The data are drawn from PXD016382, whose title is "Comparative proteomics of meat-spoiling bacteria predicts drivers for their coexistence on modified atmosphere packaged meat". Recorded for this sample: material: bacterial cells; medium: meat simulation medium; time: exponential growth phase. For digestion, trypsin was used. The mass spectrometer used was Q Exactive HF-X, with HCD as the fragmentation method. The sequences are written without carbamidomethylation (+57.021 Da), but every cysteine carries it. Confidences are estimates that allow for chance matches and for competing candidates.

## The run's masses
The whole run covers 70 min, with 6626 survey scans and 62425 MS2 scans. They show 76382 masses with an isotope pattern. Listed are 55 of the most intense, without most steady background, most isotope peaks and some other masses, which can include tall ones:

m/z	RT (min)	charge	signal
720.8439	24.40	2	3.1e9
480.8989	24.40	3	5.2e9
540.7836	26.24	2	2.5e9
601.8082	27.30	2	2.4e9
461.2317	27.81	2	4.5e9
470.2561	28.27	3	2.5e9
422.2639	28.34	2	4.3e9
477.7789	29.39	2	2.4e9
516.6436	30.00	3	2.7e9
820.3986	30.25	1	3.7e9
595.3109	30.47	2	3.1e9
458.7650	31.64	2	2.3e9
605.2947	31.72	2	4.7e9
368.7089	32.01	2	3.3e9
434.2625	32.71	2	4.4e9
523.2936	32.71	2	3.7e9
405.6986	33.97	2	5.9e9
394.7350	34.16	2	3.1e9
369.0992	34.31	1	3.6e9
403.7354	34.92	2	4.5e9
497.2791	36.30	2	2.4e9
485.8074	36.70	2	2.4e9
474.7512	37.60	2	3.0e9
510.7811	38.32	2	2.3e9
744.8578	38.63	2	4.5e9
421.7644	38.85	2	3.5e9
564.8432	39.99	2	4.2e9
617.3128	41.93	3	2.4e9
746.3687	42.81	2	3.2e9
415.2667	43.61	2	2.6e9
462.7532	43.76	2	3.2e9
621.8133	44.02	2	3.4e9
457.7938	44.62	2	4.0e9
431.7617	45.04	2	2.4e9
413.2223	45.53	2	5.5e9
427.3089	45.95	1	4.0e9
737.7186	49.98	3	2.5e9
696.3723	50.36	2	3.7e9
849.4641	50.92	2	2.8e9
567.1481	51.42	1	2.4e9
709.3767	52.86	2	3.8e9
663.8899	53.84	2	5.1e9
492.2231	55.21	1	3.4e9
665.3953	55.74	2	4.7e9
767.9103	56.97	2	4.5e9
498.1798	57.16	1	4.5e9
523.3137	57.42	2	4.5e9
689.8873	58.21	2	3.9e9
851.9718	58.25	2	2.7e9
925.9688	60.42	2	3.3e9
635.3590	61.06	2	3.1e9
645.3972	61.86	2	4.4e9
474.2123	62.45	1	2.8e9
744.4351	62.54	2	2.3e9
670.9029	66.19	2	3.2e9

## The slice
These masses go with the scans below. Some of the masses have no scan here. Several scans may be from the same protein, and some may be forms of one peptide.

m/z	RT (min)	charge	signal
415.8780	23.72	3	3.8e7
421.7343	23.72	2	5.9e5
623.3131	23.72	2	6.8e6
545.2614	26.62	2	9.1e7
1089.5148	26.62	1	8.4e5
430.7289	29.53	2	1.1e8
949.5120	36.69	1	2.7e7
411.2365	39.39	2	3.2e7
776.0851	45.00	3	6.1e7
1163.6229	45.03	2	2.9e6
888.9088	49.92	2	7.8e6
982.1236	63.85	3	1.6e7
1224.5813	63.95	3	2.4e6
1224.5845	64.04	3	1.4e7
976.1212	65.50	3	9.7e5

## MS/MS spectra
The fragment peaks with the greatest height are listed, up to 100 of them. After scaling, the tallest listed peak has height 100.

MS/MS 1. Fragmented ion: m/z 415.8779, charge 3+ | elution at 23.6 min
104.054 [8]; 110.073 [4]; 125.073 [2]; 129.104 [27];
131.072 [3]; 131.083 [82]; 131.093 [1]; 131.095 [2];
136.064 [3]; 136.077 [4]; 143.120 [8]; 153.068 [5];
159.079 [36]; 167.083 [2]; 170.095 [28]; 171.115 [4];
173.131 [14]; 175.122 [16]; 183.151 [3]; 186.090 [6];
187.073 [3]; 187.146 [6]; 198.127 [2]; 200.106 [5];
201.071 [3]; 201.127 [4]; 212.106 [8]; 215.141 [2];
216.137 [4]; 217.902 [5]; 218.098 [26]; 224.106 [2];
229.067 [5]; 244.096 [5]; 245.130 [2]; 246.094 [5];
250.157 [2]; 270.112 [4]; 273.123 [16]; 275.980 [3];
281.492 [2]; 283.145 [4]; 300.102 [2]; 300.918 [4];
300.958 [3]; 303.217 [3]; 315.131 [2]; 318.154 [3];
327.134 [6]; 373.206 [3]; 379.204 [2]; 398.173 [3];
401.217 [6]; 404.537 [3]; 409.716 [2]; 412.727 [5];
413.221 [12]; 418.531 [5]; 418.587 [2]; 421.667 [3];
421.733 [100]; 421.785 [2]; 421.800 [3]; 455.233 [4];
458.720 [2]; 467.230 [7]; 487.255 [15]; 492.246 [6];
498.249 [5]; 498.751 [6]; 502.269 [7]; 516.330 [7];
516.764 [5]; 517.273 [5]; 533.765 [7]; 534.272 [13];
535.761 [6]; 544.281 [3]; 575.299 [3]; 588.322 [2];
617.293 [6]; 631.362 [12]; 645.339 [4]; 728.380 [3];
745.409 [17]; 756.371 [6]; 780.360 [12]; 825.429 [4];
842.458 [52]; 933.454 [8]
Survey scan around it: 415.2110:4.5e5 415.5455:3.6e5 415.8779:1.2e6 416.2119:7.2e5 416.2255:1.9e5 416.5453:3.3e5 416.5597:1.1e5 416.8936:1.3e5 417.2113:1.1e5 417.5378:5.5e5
Explained peaks: 175.12 (y1), 303.22 (y2), 516.33 (y4), 631.36 (y5), 745.41 (y6), 373.21 (y6(2+)), 842.46 (y7), 421.73 (y7(2+)), 487.26 (y8(2+)), 544.28 (y9(2+)), 159.08 (b2), 273.12 (b3), 250.16 (y4-NH3(2+)), 728.38 (y6-NH3), 825.43 (y7-NH3), 412.73 (y7-H2O(2+)), 413.22 (y7-NH3(2+)), 535.76 (y9-NH3(2+)), 131.08 (a2), 245.13 (a3), 186.09 (int(AN)), 212.11 (int(PN)), 218.10 (int(NM-CO)), 246.09 (int(NM)), 327.13 (int(PND)), 104.05 (M immonium)
ID: SANMPNDNVKR
Reliability: 0.99

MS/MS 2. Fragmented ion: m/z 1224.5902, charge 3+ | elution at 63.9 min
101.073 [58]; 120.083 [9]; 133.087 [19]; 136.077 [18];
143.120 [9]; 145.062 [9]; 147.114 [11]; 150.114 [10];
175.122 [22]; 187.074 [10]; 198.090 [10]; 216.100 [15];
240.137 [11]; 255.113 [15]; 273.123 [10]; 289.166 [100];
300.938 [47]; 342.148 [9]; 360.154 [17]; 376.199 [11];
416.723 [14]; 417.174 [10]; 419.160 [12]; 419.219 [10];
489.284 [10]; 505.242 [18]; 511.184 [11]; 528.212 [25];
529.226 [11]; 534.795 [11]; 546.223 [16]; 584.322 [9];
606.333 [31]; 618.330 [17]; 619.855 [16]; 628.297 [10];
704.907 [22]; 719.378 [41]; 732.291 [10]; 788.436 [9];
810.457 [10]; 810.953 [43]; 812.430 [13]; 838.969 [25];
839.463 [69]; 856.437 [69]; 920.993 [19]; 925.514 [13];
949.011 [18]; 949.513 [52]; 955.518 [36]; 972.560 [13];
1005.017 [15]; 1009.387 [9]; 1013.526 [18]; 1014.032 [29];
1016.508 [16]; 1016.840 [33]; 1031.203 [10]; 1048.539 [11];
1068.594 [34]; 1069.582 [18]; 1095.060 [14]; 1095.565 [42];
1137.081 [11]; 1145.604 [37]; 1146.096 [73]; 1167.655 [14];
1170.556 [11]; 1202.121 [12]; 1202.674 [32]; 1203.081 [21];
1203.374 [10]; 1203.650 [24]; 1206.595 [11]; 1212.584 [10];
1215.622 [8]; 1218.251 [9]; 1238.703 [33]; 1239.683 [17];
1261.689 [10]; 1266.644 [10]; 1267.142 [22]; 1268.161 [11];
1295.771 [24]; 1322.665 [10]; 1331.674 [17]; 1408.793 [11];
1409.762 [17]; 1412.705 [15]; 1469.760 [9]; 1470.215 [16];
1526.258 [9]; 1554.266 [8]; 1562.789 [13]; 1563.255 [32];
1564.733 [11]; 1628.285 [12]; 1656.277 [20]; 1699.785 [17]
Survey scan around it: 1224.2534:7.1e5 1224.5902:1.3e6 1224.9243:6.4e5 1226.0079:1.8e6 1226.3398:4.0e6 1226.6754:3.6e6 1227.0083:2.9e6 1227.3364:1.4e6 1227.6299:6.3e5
Explained peaks: 175.12 (y1), 289.17 (y2), 505.24 (y4), 618.33 (y5), 719.38 (y6), 856.44 (y7), 955.52 (y8), 1068.59 (y9), 534.80 (y9(2+)), 1167.66 (y10), 584.32 (y10(2+)), 1238.70 (y11), 619.86 (y11(2+)), 1408.79 (y13), 704.91 (y13(2+)), 810.95 (y15(2+)), 839.46 (y16(2+)), 920.99 (y17(2+)), 949.51 (y18(2+)), 1014.03 (y19(2+)), 1095.57 (y20(2+)), 1146.10 (y21(2+)), 1267.14 (y23(2+)), 1331.67 (y24(2+)), 1470.22 (y26(2+)), 1563.26 (y28(2+)), 1656.28 (y30(2+)), 1699.79 (y31(2+)), 145.06 (b2), 273.12 (b3), 360.15 (b4), 417.17 (b5), 546.22 (b6), 732.29 (b8), 1009.39 (b10), 1005.02 (y19-H2O(2+)), 1137.08 (y21-H2O(2+)), 1322.67 (y24-H2O(2+)), 1526.26 (y27-NH3(2+)), 1554.27 (y28-H2O(2+)), 255.11 (b3-H2O), 342.15 (b4-H2O), 528.21 (b6-H2O), 1218.25 (precursor-H2O(3+)), 187.07 (int(GE)), 198.09 (int(SQ-H2O)), 216.10 (int(SQ)), 101.07 (Q immonium), 136.08 (Y immonium)
ID: GSQSGEGENYEEITYEGYGPN[Deamidated]GIAVLVHTLTDNR with an M+1 precursor
Reliability: 0.90

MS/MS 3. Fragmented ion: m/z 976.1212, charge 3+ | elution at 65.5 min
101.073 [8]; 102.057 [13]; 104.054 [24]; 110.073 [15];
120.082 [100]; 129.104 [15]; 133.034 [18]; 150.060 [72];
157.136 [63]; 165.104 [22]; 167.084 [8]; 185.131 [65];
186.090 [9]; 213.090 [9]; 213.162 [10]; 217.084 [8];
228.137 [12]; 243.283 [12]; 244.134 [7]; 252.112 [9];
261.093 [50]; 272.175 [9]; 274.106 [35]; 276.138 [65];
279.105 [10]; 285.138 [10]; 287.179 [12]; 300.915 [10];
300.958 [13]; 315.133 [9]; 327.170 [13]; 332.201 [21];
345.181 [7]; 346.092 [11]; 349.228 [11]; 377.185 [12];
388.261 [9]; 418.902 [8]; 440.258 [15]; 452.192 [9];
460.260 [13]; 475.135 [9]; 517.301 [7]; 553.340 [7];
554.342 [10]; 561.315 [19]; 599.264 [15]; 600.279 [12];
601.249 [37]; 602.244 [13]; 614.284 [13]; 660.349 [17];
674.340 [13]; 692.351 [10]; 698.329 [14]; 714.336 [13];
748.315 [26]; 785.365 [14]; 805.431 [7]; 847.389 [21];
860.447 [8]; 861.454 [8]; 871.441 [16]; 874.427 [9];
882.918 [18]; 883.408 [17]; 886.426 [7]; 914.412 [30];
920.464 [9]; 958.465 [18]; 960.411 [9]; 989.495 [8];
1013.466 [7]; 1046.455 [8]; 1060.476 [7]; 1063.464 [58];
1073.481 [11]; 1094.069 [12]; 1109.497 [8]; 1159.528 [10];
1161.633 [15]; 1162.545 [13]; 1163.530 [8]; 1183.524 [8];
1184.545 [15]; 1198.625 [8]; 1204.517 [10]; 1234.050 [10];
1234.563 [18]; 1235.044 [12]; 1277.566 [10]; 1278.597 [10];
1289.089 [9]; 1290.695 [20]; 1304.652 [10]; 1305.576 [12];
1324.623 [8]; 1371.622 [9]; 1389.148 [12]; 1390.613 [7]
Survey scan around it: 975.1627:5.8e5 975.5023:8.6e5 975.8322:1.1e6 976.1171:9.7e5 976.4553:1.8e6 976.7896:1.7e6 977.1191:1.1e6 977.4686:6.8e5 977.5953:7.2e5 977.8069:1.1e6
Explained peaks: 150.06 (y1), 279.11 (y2), 601.25 (y5), 748.32 (y6), 847.39 (y7), 1063.46 (y9), 1162.55 (y10), 1277.57 (y11), 1183.52 (y20(2+)), 1234.05 (y21(2+)), 1371.62 (y23(2+)), 185.13 (b2), 332.20 (b3), 460.26 (b4), 561.32 (b5), 692.35 (b6), 805.43 (b7), 920.46 (b8), 1161.63 (b10), 1290.70 (b11), 882.92 (b15(2+)), 1289.09 (b22(2+)), 1324.62 (b23(2+)), 1389.15 (b24(2+)), 261.09 (y2-H2O), 1046.46 (y9-NH3), 1109.50 (y19-NH3(2+)), 674.34 (b6-H2O), 157.14 (a2), 186.09 (int(NA)), 217.08 (int(SE)), 244.13 (int(DK)), 252.11 (int(HN)), 276.14 (int(FQ)), 285.14 (int(FH)), 315.13 (int(NAE)), 346.09 (int(DDD)), 377.19 (int(FQT)), 452.19 (int(HNAE)), 475.14 (int(EDDD)), 101.07 (Q immonium), 102.06 (E immonium), 104.05 (M immonium), 110.07 (H immonium), 120.08 (F immonium)
ID: ALFQTMLDKLEEDDDVSEVFHNAEM
Reliability: 0.99

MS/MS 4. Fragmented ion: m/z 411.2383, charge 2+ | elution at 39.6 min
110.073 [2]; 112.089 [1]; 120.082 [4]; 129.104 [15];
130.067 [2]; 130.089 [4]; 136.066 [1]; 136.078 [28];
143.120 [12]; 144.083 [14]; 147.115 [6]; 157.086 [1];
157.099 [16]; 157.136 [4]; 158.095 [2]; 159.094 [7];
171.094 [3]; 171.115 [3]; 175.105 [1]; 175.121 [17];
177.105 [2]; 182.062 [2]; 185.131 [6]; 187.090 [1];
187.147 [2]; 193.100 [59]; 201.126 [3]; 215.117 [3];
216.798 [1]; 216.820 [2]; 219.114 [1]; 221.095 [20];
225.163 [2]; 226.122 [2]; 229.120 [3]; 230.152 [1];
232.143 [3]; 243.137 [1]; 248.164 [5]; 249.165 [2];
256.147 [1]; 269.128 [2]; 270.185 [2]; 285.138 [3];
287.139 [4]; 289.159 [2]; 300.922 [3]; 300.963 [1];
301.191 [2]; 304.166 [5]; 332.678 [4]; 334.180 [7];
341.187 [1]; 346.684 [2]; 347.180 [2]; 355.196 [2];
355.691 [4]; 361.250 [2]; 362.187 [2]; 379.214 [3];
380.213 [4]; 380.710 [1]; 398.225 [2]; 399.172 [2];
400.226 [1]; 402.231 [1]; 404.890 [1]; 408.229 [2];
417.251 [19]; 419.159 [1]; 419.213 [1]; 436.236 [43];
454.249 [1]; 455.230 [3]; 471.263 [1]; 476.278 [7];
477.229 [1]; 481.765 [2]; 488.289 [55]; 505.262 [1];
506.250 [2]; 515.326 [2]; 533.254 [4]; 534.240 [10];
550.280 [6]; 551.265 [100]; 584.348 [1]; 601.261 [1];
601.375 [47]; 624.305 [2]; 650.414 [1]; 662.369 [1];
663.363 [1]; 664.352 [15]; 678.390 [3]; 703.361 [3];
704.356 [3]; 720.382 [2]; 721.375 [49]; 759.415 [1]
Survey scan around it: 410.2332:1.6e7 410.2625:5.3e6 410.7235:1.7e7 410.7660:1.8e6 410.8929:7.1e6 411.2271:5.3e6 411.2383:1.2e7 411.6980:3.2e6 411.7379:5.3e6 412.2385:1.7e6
Explained peaks: 175.12 (y1), 304.17 (y2), 417.25 (y3), 488.29 (y4), 601.38 (y5), 301.19 (y5(2+)), 221.10 (b2), 334.18 (b3), 158.10 (y1-NH3), 287.14 (y2-NH3), 400.23 (y3-NH3), 471.26 (y4-NH3), 584.35 (y5-NH3), 193.10 (a2), 402.23 (precursor-H2O(2+)), 112.09 (R-NH3 immonium), 136.08 (Y immonium)
ID: GYLAIER
Reliability: 0.90

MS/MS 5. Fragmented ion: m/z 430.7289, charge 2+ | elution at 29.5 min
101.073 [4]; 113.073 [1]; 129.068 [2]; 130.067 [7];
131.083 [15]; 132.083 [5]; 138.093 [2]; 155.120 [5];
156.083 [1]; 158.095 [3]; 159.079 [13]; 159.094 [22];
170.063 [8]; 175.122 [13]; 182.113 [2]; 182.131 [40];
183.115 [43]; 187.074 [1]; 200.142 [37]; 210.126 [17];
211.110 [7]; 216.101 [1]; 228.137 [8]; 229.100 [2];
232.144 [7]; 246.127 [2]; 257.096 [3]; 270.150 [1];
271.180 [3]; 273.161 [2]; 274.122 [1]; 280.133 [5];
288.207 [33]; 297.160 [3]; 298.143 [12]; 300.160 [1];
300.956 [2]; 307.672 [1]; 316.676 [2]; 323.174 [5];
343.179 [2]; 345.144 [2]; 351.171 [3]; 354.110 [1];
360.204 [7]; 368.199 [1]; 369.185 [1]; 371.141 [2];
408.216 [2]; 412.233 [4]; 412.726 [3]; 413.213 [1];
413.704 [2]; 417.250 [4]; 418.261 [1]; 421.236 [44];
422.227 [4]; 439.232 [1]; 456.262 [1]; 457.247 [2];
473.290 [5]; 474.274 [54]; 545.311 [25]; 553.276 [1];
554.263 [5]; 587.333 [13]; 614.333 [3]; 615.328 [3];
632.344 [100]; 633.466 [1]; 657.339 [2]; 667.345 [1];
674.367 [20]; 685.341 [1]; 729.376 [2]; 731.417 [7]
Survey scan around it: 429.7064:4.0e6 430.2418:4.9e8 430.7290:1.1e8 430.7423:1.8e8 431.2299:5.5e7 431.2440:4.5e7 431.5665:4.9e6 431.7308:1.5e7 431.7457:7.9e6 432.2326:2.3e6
Explained peaks: 175.12 (y1), 232.14 (y2), 360.20 (y3), 473.29 (y4), 587.33 (y5), 674.37 (y6), 274.12 (b2), 158.10 (y1-NH3), 343.18 (y3-NH3), 456.26 (y4-NH3), 657.34 (y6-NH3), 371.14 (b3-NH3), 246.13 (a2), 101.07 (Q immonium), 159.09 (W immonium)
ID: WSNIQGR
Reliability: 0.90
Probably mixed in: QVSAGELR (2+, m/z 430.24): 228.14 (b2), 288.21 (y2), 417.25 (y3), 474.27 (y4), 545.31 (y5), 632.34 (y6), 731.42 (y7)

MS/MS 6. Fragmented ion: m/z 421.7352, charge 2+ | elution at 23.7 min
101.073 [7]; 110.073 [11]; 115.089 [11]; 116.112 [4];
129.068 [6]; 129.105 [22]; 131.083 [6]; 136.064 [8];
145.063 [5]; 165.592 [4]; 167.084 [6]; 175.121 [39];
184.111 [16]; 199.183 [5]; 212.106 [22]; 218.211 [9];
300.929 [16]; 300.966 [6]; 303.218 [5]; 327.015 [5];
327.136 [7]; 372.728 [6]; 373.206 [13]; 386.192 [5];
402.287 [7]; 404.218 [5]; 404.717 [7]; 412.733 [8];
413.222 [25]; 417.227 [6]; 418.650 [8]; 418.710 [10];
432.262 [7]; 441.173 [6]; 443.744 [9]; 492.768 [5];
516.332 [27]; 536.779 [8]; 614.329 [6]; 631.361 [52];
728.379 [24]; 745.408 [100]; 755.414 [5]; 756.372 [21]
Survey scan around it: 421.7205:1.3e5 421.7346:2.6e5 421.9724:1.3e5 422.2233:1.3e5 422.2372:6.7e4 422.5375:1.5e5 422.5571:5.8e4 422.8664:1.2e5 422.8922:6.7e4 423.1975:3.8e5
Relative to scan 1, this peptide measures about 403.16 Da lighter. The two peak together, so the shorter may have broken off the longer in the ion source. Recurring here: that scan's y1, y2, y4, y5, y6 and y6(2+).
Explained peaks: 175.12 (y1), 303.22 (y2), 402.29 (y3), 516.33 (y4), 631.36 (y5), 745.41 (y6), 373.21 (y6(2+)), 212.11 (b2), 327.14 (b3), 614.33 (y5-NH3), 728.38 (y6-NH3), 184.11 (a2), 412.73 (precursor-H2O(2+)), 413.22 (precursor-NH3(2+))
ID: PNDNVKR
Reliability: 0.99

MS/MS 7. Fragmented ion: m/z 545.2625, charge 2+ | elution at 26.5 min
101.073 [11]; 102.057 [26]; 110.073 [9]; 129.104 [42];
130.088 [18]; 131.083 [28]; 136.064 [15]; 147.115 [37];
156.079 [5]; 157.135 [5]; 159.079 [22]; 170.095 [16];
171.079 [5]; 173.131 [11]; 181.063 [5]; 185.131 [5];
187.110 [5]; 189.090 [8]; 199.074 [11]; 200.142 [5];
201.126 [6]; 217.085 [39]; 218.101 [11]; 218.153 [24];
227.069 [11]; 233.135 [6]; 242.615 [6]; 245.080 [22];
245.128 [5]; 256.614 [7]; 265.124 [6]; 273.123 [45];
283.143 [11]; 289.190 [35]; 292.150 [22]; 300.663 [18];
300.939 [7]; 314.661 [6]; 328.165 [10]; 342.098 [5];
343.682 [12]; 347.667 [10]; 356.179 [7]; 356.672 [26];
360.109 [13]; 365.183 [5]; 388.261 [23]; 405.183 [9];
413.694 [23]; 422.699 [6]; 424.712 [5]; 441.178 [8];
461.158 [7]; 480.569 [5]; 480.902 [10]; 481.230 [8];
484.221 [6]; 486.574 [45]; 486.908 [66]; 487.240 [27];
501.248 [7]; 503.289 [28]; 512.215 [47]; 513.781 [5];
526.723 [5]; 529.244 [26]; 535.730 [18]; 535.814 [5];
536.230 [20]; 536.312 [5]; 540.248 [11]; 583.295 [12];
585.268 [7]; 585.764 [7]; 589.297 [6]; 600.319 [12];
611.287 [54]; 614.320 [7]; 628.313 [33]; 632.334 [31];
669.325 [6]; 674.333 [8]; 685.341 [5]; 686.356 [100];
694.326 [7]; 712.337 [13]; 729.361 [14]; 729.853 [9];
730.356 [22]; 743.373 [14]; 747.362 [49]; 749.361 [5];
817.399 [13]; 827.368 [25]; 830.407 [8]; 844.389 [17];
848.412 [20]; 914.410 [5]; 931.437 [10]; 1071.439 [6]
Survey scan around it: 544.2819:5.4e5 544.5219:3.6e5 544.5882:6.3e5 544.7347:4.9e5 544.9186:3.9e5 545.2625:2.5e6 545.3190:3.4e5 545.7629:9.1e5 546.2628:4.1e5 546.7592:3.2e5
Compared with scan 1, the neutral mass is about 156.10 Da lighter. Shared peaks include scan 1's b2 and b3. Shifted by that mass, divided by the ion's charge: that scan's y2 to 147.12 (y1 here), y6 to 589.30 (y5 here), y7 to 686.36 (y6 here), y7(2+) to 343.68 (y6(2+) here).
Explained peaks: 147.12 (y1), 589.30 (y5), 686.36 (y6), 343.68 (y6(2+)), 817.40 (y7), 931.44 (y8), 159.08 (b2), 273.12 (b3), 129.10 (y1-H2O), 130.09 (y1-NH3), 669.33 (y6-NH3), 914.41 (y8-NH3), 131.08 (a2), 245.13 (a3)
ID: SANMPNDNVK
Reliability: 0.99

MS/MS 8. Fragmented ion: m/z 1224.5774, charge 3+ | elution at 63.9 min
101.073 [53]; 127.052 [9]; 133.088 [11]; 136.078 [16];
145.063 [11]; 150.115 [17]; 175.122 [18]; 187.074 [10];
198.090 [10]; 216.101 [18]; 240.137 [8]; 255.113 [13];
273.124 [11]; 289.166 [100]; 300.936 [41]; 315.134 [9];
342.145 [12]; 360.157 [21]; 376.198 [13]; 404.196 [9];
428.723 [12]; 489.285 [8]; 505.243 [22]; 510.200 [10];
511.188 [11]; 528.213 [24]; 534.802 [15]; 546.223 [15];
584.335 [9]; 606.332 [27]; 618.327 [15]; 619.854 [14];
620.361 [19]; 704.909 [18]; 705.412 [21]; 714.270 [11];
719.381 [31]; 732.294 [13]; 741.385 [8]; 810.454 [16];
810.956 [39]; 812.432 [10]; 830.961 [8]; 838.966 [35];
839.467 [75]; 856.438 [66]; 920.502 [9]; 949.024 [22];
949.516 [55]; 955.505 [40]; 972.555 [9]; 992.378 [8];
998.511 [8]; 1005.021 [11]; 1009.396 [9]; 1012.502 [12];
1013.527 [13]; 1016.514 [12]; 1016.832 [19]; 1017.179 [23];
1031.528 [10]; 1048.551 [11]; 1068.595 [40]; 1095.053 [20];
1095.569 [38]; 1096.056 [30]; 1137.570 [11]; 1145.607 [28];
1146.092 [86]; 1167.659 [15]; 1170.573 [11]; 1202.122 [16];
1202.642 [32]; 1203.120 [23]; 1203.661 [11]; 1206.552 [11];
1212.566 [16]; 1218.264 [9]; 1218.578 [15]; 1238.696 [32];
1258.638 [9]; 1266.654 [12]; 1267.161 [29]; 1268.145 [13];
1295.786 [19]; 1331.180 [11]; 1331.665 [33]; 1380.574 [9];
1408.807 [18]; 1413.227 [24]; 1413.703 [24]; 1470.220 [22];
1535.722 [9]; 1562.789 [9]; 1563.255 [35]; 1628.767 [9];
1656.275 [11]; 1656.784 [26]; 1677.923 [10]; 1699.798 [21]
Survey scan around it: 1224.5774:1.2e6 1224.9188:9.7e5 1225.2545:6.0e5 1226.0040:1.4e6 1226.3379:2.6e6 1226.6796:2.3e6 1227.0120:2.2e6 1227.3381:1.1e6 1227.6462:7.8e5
Explained peaks: 175.12 (y1), 289.17 (y2), 404.20 (y3), 505.24 (y4), 618.33 (y5), 719.38 (y6), 856.44 (y7), 428.72 (y7(2+)), 955.51 (y8), 1068.60 (y9), 534.80 (y9(2+)), 1167.66 (y10), 584.34 (y10(2+)), 1238.70 (y11), 619.85 (y11(2+)), 1408.81 (y13), 704.91 (y13(2+)), 810.96 (y15(2+)), 1677.92 (y16), 839.47 (y16(2+)), 949.52 (y18(2+)), 1095.57 (y20(2+)), 1146.09 (y21(2+)), 1202.64 (y22(2+)), 1267.16 (y23(2+)), 1331.67 (y24(2+)), 1413.23 (y25(2+)), 1470.22 (y26(2+)), 1563.26 (y28(2+)), 1656.28 (y30(2+)), 1699.80 (y31(2+)), 145.06 (b2), 273.12 (b3), 360.16 (b4), 546.22 (b6), 732.29 (b8), 1009.40 (b10), 1380.57 (b13), 830.96 (y16-NH3(2+)), 1005.02 (y19-H2O(2+)), 1137.57 (y21-NH3(2+)), 1258.64 (y23-NH3(2+)), 127.05 (b2-H2O), 255.11 (b3-H2O), 342.15 (b4-H2O), 528.21 (b6-H2O), 714.27 (b8-H2O), 992.38 (b10-NH3), 1218.26 (precursor-H2O(3+)), 1218.58 (precursor-NH3(3+)), 187.07 (int(GE)), 198.09 (int(SQ-H2O)), 216.10 (int(SQ)), 101.07 (Q immonium), 136.08 (Y immonium), 620.36 (y11(2+) M+1), 705.41 (y13(2+) M+1), 1656.78 (y30(2+) M+1)
ID: GSQSGEGENYEEITYEGYGPN[Deamidated]GIAVLVHTLTDNR with an M+1 precursor
Reliability: 0.90

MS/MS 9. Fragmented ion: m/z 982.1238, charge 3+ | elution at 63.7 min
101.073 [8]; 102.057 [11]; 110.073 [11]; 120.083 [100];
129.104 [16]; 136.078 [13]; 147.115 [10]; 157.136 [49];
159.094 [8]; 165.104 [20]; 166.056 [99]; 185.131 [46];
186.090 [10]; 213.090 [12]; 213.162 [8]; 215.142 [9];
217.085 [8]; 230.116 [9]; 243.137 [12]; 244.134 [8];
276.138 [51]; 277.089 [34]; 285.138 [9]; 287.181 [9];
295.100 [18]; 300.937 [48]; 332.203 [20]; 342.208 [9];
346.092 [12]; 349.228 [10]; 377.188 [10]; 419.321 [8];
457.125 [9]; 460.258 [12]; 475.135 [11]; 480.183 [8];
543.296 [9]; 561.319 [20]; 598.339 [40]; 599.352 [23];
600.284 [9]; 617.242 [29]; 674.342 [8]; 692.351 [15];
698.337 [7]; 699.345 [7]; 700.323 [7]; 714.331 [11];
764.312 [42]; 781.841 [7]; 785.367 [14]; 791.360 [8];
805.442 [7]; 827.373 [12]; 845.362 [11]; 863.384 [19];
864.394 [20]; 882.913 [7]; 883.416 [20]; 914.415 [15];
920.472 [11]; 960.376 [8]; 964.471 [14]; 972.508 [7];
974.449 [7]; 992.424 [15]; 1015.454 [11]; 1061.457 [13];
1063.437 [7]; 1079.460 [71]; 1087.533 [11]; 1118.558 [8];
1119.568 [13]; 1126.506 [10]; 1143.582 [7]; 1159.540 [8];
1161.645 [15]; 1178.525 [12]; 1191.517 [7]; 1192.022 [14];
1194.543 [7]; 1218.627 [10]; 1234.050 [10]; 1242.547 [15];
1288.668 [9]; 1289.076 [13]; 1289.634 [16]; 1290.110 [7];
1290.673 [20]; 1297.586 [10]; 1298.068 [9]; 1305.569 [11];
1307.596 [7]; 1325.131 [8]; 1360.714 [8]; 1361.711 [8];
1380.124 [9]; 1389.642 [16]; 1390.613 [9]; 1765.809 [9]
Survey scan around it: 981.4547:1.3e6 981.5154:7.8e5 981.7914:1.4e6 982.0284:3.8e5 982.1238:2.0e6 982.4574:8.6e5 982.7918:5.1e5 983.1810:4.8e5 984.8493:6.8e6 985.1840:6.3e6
Explained peaks: 166.06 (y1), 295.10 (y2), 480.18 (y4), 617.24 (y5), 764.31 (y6), 863.38 (y7), 992.42 (y8), 1079.46 (y9), 1178.53 (y10), 1191.52 (y20(2+)), 185.13 (b2), 332.20 (b3), 460.26 (b4), 561.32 (b5), 692.35 (b6), 805.44 (b7), 920.47 (b8), 1161.65 (b10), 1290.67 (b11), 882.91 (b15(2+)), 277.09 (y2-H2O), 845.36 (y7-H2O), 1015.45 (y9-CH4SO), 1061.46 (y9-H2O), 1297.59 (y22-NH3(2+)), 543.30 (b5-H2O), 674.34 (b6-H2O), 1380.12 (b24-H2O(2+)), 157.14 (a2), 186.09 (int(NA)), 215.14 (int(LE-CO)), 217.09 (int(SE)), 230.12 (int(QT)), 243.14 (int(LE)), 244.13 (int(DK)), 276.14 (int(FQ)), 285.14 (int(FH)), 346.09 (int(DDD)), 377.19 (int(FQT)), 475.14 (int(EDDD)), 101.07 (Q immonium), 102.06 (E immonium), 110.07 (H immonium), 120.08 (F immonium), 864.39 (y7 M+1), 883.42 (b15(2+) M+1), 1192.02 (y20(2+) M+1)
ID: ALFQTMLDKLEEDDDVSEVFHNAEM[Oxidation] with an M+2 precursor
Reliability: 0.99

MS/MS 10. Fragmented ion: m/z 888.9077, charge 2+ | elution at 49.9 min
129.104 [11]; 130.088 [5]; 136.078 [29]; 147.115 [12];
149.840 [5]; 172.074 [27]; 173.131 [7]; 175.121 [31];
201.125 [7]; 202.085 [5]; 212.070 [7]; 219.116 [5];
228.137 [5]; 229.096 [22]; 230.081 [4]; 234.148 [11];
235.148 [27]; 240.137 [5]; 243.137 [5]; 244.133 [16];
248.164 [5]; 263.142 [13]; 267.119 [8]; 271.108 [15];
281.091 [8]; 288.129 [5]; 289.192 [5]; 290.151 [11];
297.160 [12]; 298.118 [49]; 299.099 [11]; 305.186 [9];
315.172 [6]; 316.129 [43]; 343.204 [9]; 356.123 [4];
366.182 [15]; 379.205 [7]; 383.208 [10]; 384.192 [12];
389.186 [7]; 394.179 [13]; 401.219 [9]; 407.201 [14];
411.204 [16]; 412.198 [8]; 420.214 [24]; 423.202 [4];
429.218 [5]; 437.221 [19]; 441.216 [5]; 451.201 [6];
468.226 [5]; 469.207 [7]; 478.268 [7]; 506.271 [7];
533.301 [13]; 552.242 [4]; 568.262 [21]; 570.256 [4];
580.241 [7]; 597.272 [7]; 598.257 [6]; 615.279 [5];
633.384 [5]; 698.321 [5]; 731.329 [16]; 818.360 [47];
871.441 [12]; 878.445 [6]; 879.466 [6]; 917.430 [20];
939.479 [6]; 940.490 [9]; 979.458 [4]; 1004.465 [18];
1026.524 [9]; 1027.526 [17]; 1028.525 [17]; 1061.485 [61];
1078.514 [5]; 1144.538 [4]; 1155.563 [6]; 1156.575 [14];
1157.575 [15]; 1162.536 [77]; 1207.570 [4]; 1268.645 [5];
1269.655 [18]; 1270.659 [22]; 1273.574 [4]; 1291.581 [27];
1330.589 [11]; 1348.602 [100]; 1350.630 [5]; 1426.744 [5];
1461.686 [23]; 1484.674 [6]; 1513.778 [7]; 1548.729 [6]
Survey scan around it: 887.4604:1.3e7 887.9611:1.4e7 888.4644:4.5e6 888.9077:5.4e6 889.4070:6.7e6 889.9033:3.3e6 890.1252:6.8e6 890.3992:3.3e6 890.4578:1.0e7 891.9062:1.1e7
Explained peaks: 175.12 (y1), 290.15 (y2), 437.22 (y3), 568.26 (y4), 731.33 (y5), 818.36 (y6), 917.43 (y7), 1004.47 (y8), 1061.49 (y9), 1162.54 (y10), 1291.58 (y11), 1348.60 (y12), 1461.69 (y13), 1548.73 (y14), 172.07 (b2), 229.10 (b3), 316.13 (b4), 429.22 (b5), 615.28 (b7), 1273.57 (y11-H2O), 1330.59 (y12-H2O), 212.07 (b3-NH3), 298.12 (b4-H2O), 299.10 (b4-NH3), 411.20 (b5-H2O), 468.23 (b6-H2O), 469.21 (b6-NH3), 597.27 (b7-H2O), 598.26 (b7-NH3), 698.32 (b8-H2O), 401.22 (a5), 173.13 (int(SL-CO)), 201.13 (int(SL)), 202.09 (int(GGS)), 244.13 (int(GSV)), 315.17 (int(GGSL)), 136.08 (Y immonium)
ID: NGGSLGETGSVSYMFDR
Reliability: 0.99

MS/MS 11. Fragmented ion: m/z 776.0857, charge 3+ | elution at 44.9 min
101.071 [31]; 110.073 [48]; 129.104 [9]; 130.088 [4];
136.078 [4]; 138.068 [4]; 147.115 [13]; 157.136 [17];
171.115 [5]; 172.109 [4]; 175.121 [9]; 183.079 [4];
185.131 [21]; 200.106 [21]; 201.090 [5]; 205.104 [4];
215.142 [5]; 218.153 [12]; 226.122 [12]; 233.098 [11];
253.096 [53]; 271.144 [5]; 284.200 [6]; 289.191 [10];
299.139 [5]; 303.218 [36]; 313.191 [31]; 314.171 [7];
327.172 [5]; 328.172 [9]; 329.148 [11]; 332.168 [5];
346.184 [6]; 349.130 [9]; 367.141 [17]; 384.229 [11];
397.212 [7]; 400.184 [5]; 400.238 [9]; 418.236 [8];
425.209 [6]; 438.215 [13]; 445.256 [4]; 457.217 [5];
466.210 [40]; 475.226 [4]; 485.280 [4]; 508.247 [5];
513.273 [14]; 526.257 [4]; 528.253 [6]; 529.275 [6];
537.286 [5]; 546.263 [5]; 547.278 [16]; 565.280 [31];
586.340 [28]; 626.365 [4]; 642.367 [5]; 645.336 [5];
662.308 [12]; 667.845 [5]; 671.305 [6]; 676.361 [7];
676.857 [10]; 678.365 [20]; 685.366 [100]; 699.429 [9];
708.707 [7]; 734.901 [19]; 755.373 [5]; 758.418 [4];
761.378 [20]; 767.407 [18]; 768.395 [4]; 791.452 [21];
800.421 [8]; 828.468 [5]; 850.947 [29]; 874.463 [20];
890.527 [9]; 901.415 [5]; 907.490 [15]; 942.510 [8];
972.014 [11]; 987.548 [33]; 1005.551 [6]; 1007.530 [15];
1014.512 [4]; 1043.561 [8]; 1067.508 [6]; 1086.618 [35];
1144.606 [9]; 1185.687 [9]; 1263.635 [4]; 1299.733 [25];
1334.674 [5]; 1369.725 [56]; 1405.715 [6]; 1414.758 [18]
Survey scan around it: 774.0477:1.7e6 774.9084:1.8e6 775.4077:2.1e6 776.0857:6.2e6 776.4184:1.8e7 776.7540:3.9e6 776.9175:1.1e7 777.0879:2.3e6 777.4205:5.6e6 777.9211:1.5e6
Explained peaks: 175.12 (y1), 303.22 (y2), 586.34 (y5), 699.43 (y6), 828.47 (y7), 942.51 (y8), 1043.56 (y9), 1144.61 (y10), 1369.73 (y12), 685.37 (y12(2+)), 734.90 (y13(2+)), 800.42 (y14(2+)), 850.95 (y15(2+)), 907.49 (y16(2+)), 972.01 (y17(2+)), 1007.53 (y18(2+)), 185.13 (b2), 313.19 (b3), 384.23 (b4), 513.27 (b5), 626.37 (b6), 400.24 (y3-H2O), 676.36 (y12-H2O(2+)), 676.86 (y12-NH3(2+)), 157.14 (a2), 485.28 (a5), 271.14 (int(AQA)), 327.17 (int(PQT)), 328.17 (int(MVP)), 329.15 (int(QAE)), 332.17 (int(TMV)), 346.18 (int(ITM)), 397.21 (int(LPAD)), 445.26 (int(ITMV)), 475.23 (int(EITM)), 671.31 (int(PQTTNE)), 101.07 (Q immonium)
ID: LAQAEITMVPQTTNELPADKR
Reliability: 0.99
Probably mixed in: HDNVVLIVDEEAAK (2+, m/z 776.42): 147.12 (y1), 218.15 (y2), 253.10 (b2), 289.19 (y3), 367.14 (b3), 418.24 (y4), 466.21 (b4), 547.28 (y5), 565.28 (b5), 662.31 (y6), 678.37 (b6), 761.38 (y7), 791.45 (b7), 874.46 (y8), 890.53 (b8), 987.55 (y9), 1005.55 (b9), 1086.62 (y10), 1185.69 (y11), 1263.64 (b11), 1299.73 (y12), 1334.67 (b12), 1405.72 (b13), 1414.76 (y13)

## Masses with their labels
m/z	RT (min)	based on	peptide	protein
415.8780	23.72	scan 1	SANMPNDNVKR	Probable transcriptional regulatory protein RAK27_06730 (A0AAW9K1Z0)
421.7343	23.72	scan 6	PNDNVKR	Probable transcriptional regulatory protein RAK27_06730 (A0AAW9K1Z0)
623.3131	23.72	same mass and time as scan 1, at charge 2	SANMPNDNVKR	Probable transcriptional regulatory protein RAK27_06730 (A0AAW9K1Z0)
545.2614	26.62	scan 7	SANMPNDNVK	Probable transcriptional regulatory protein RAK27_06730 (A0AAW9K1Z0)
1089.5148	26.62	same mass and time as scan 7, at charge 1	SANMPNDNVK	Probable transcriptional regulatory protein RAK27_06730 (A0AAW9K1Z0)
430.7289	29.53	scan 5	WSNIQGR	Probable transcriptional regulatory protein RAK27_06730 (A0AAW9K1Z0)
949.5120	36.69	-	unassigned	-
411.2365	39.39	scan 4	GYLAIER	Probable transcriptional regulatory protein RAK27_06730 (A0AAW9K1Z0)
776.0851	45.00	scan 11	LAQAEITMVPQTTNELPADKR	Probable transcriptional regulatory protein RAK27_06730 (A0AAW9K1Z0)
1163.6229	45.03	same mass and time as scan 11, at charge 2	LAQAEITMVPQTTNELPADKR	Probable transcriptional regulatory protein RAK27_06730 (A0AAW9K1Z0)
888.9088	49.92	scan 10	NGGSLGETGSVSYMFDR	Probable transcriptional regulatory protein RAK27_06730 (A0AAW9K1Z0)
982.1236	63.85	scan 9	ALFQTMLDKLEEDDDVSEVFHNAEM[Oxidation] with an M+2 precursor	Probable transcriptional regulatory protein RAK27_06730 (A0AAW9K1Z0)
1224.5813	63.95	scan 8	GSQSGEGENYEEITYEGYGPN[Deamidated]GIAVLVHTLTDNR with an M+1 precursor	Probable transcriptional regulatory protein RAK27_06730 (A0AAW9K1Z0)
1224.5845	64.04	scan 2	GSQSGEGENYEEITYEGYGPN[Deamidated]GIAVLVHTLTDNR with an M+1 precursor	Probable transcriptional regulatory protein RAK27_06730 (A0AAW9K1Z0)
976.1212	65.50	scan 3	ALFQTMLDKLEEDDDVSEVFHNAEM	Probable transcriptional regulatory protein RAK27_06730 (A0AAW9K1Z0)

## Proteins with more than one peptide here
- Scans 1, 2, 3, 4, 5, 6, 7, 8, 9, 10 and 11: 9 peptides of Probable transcriptional regulatory protein RAK27_06730 (RAK27_06730, A0AAW9K1Z0). These scans cover residues 7-13, 58-68, 73-106, 120-136, 138-144 and 196-241 of its 241 residues.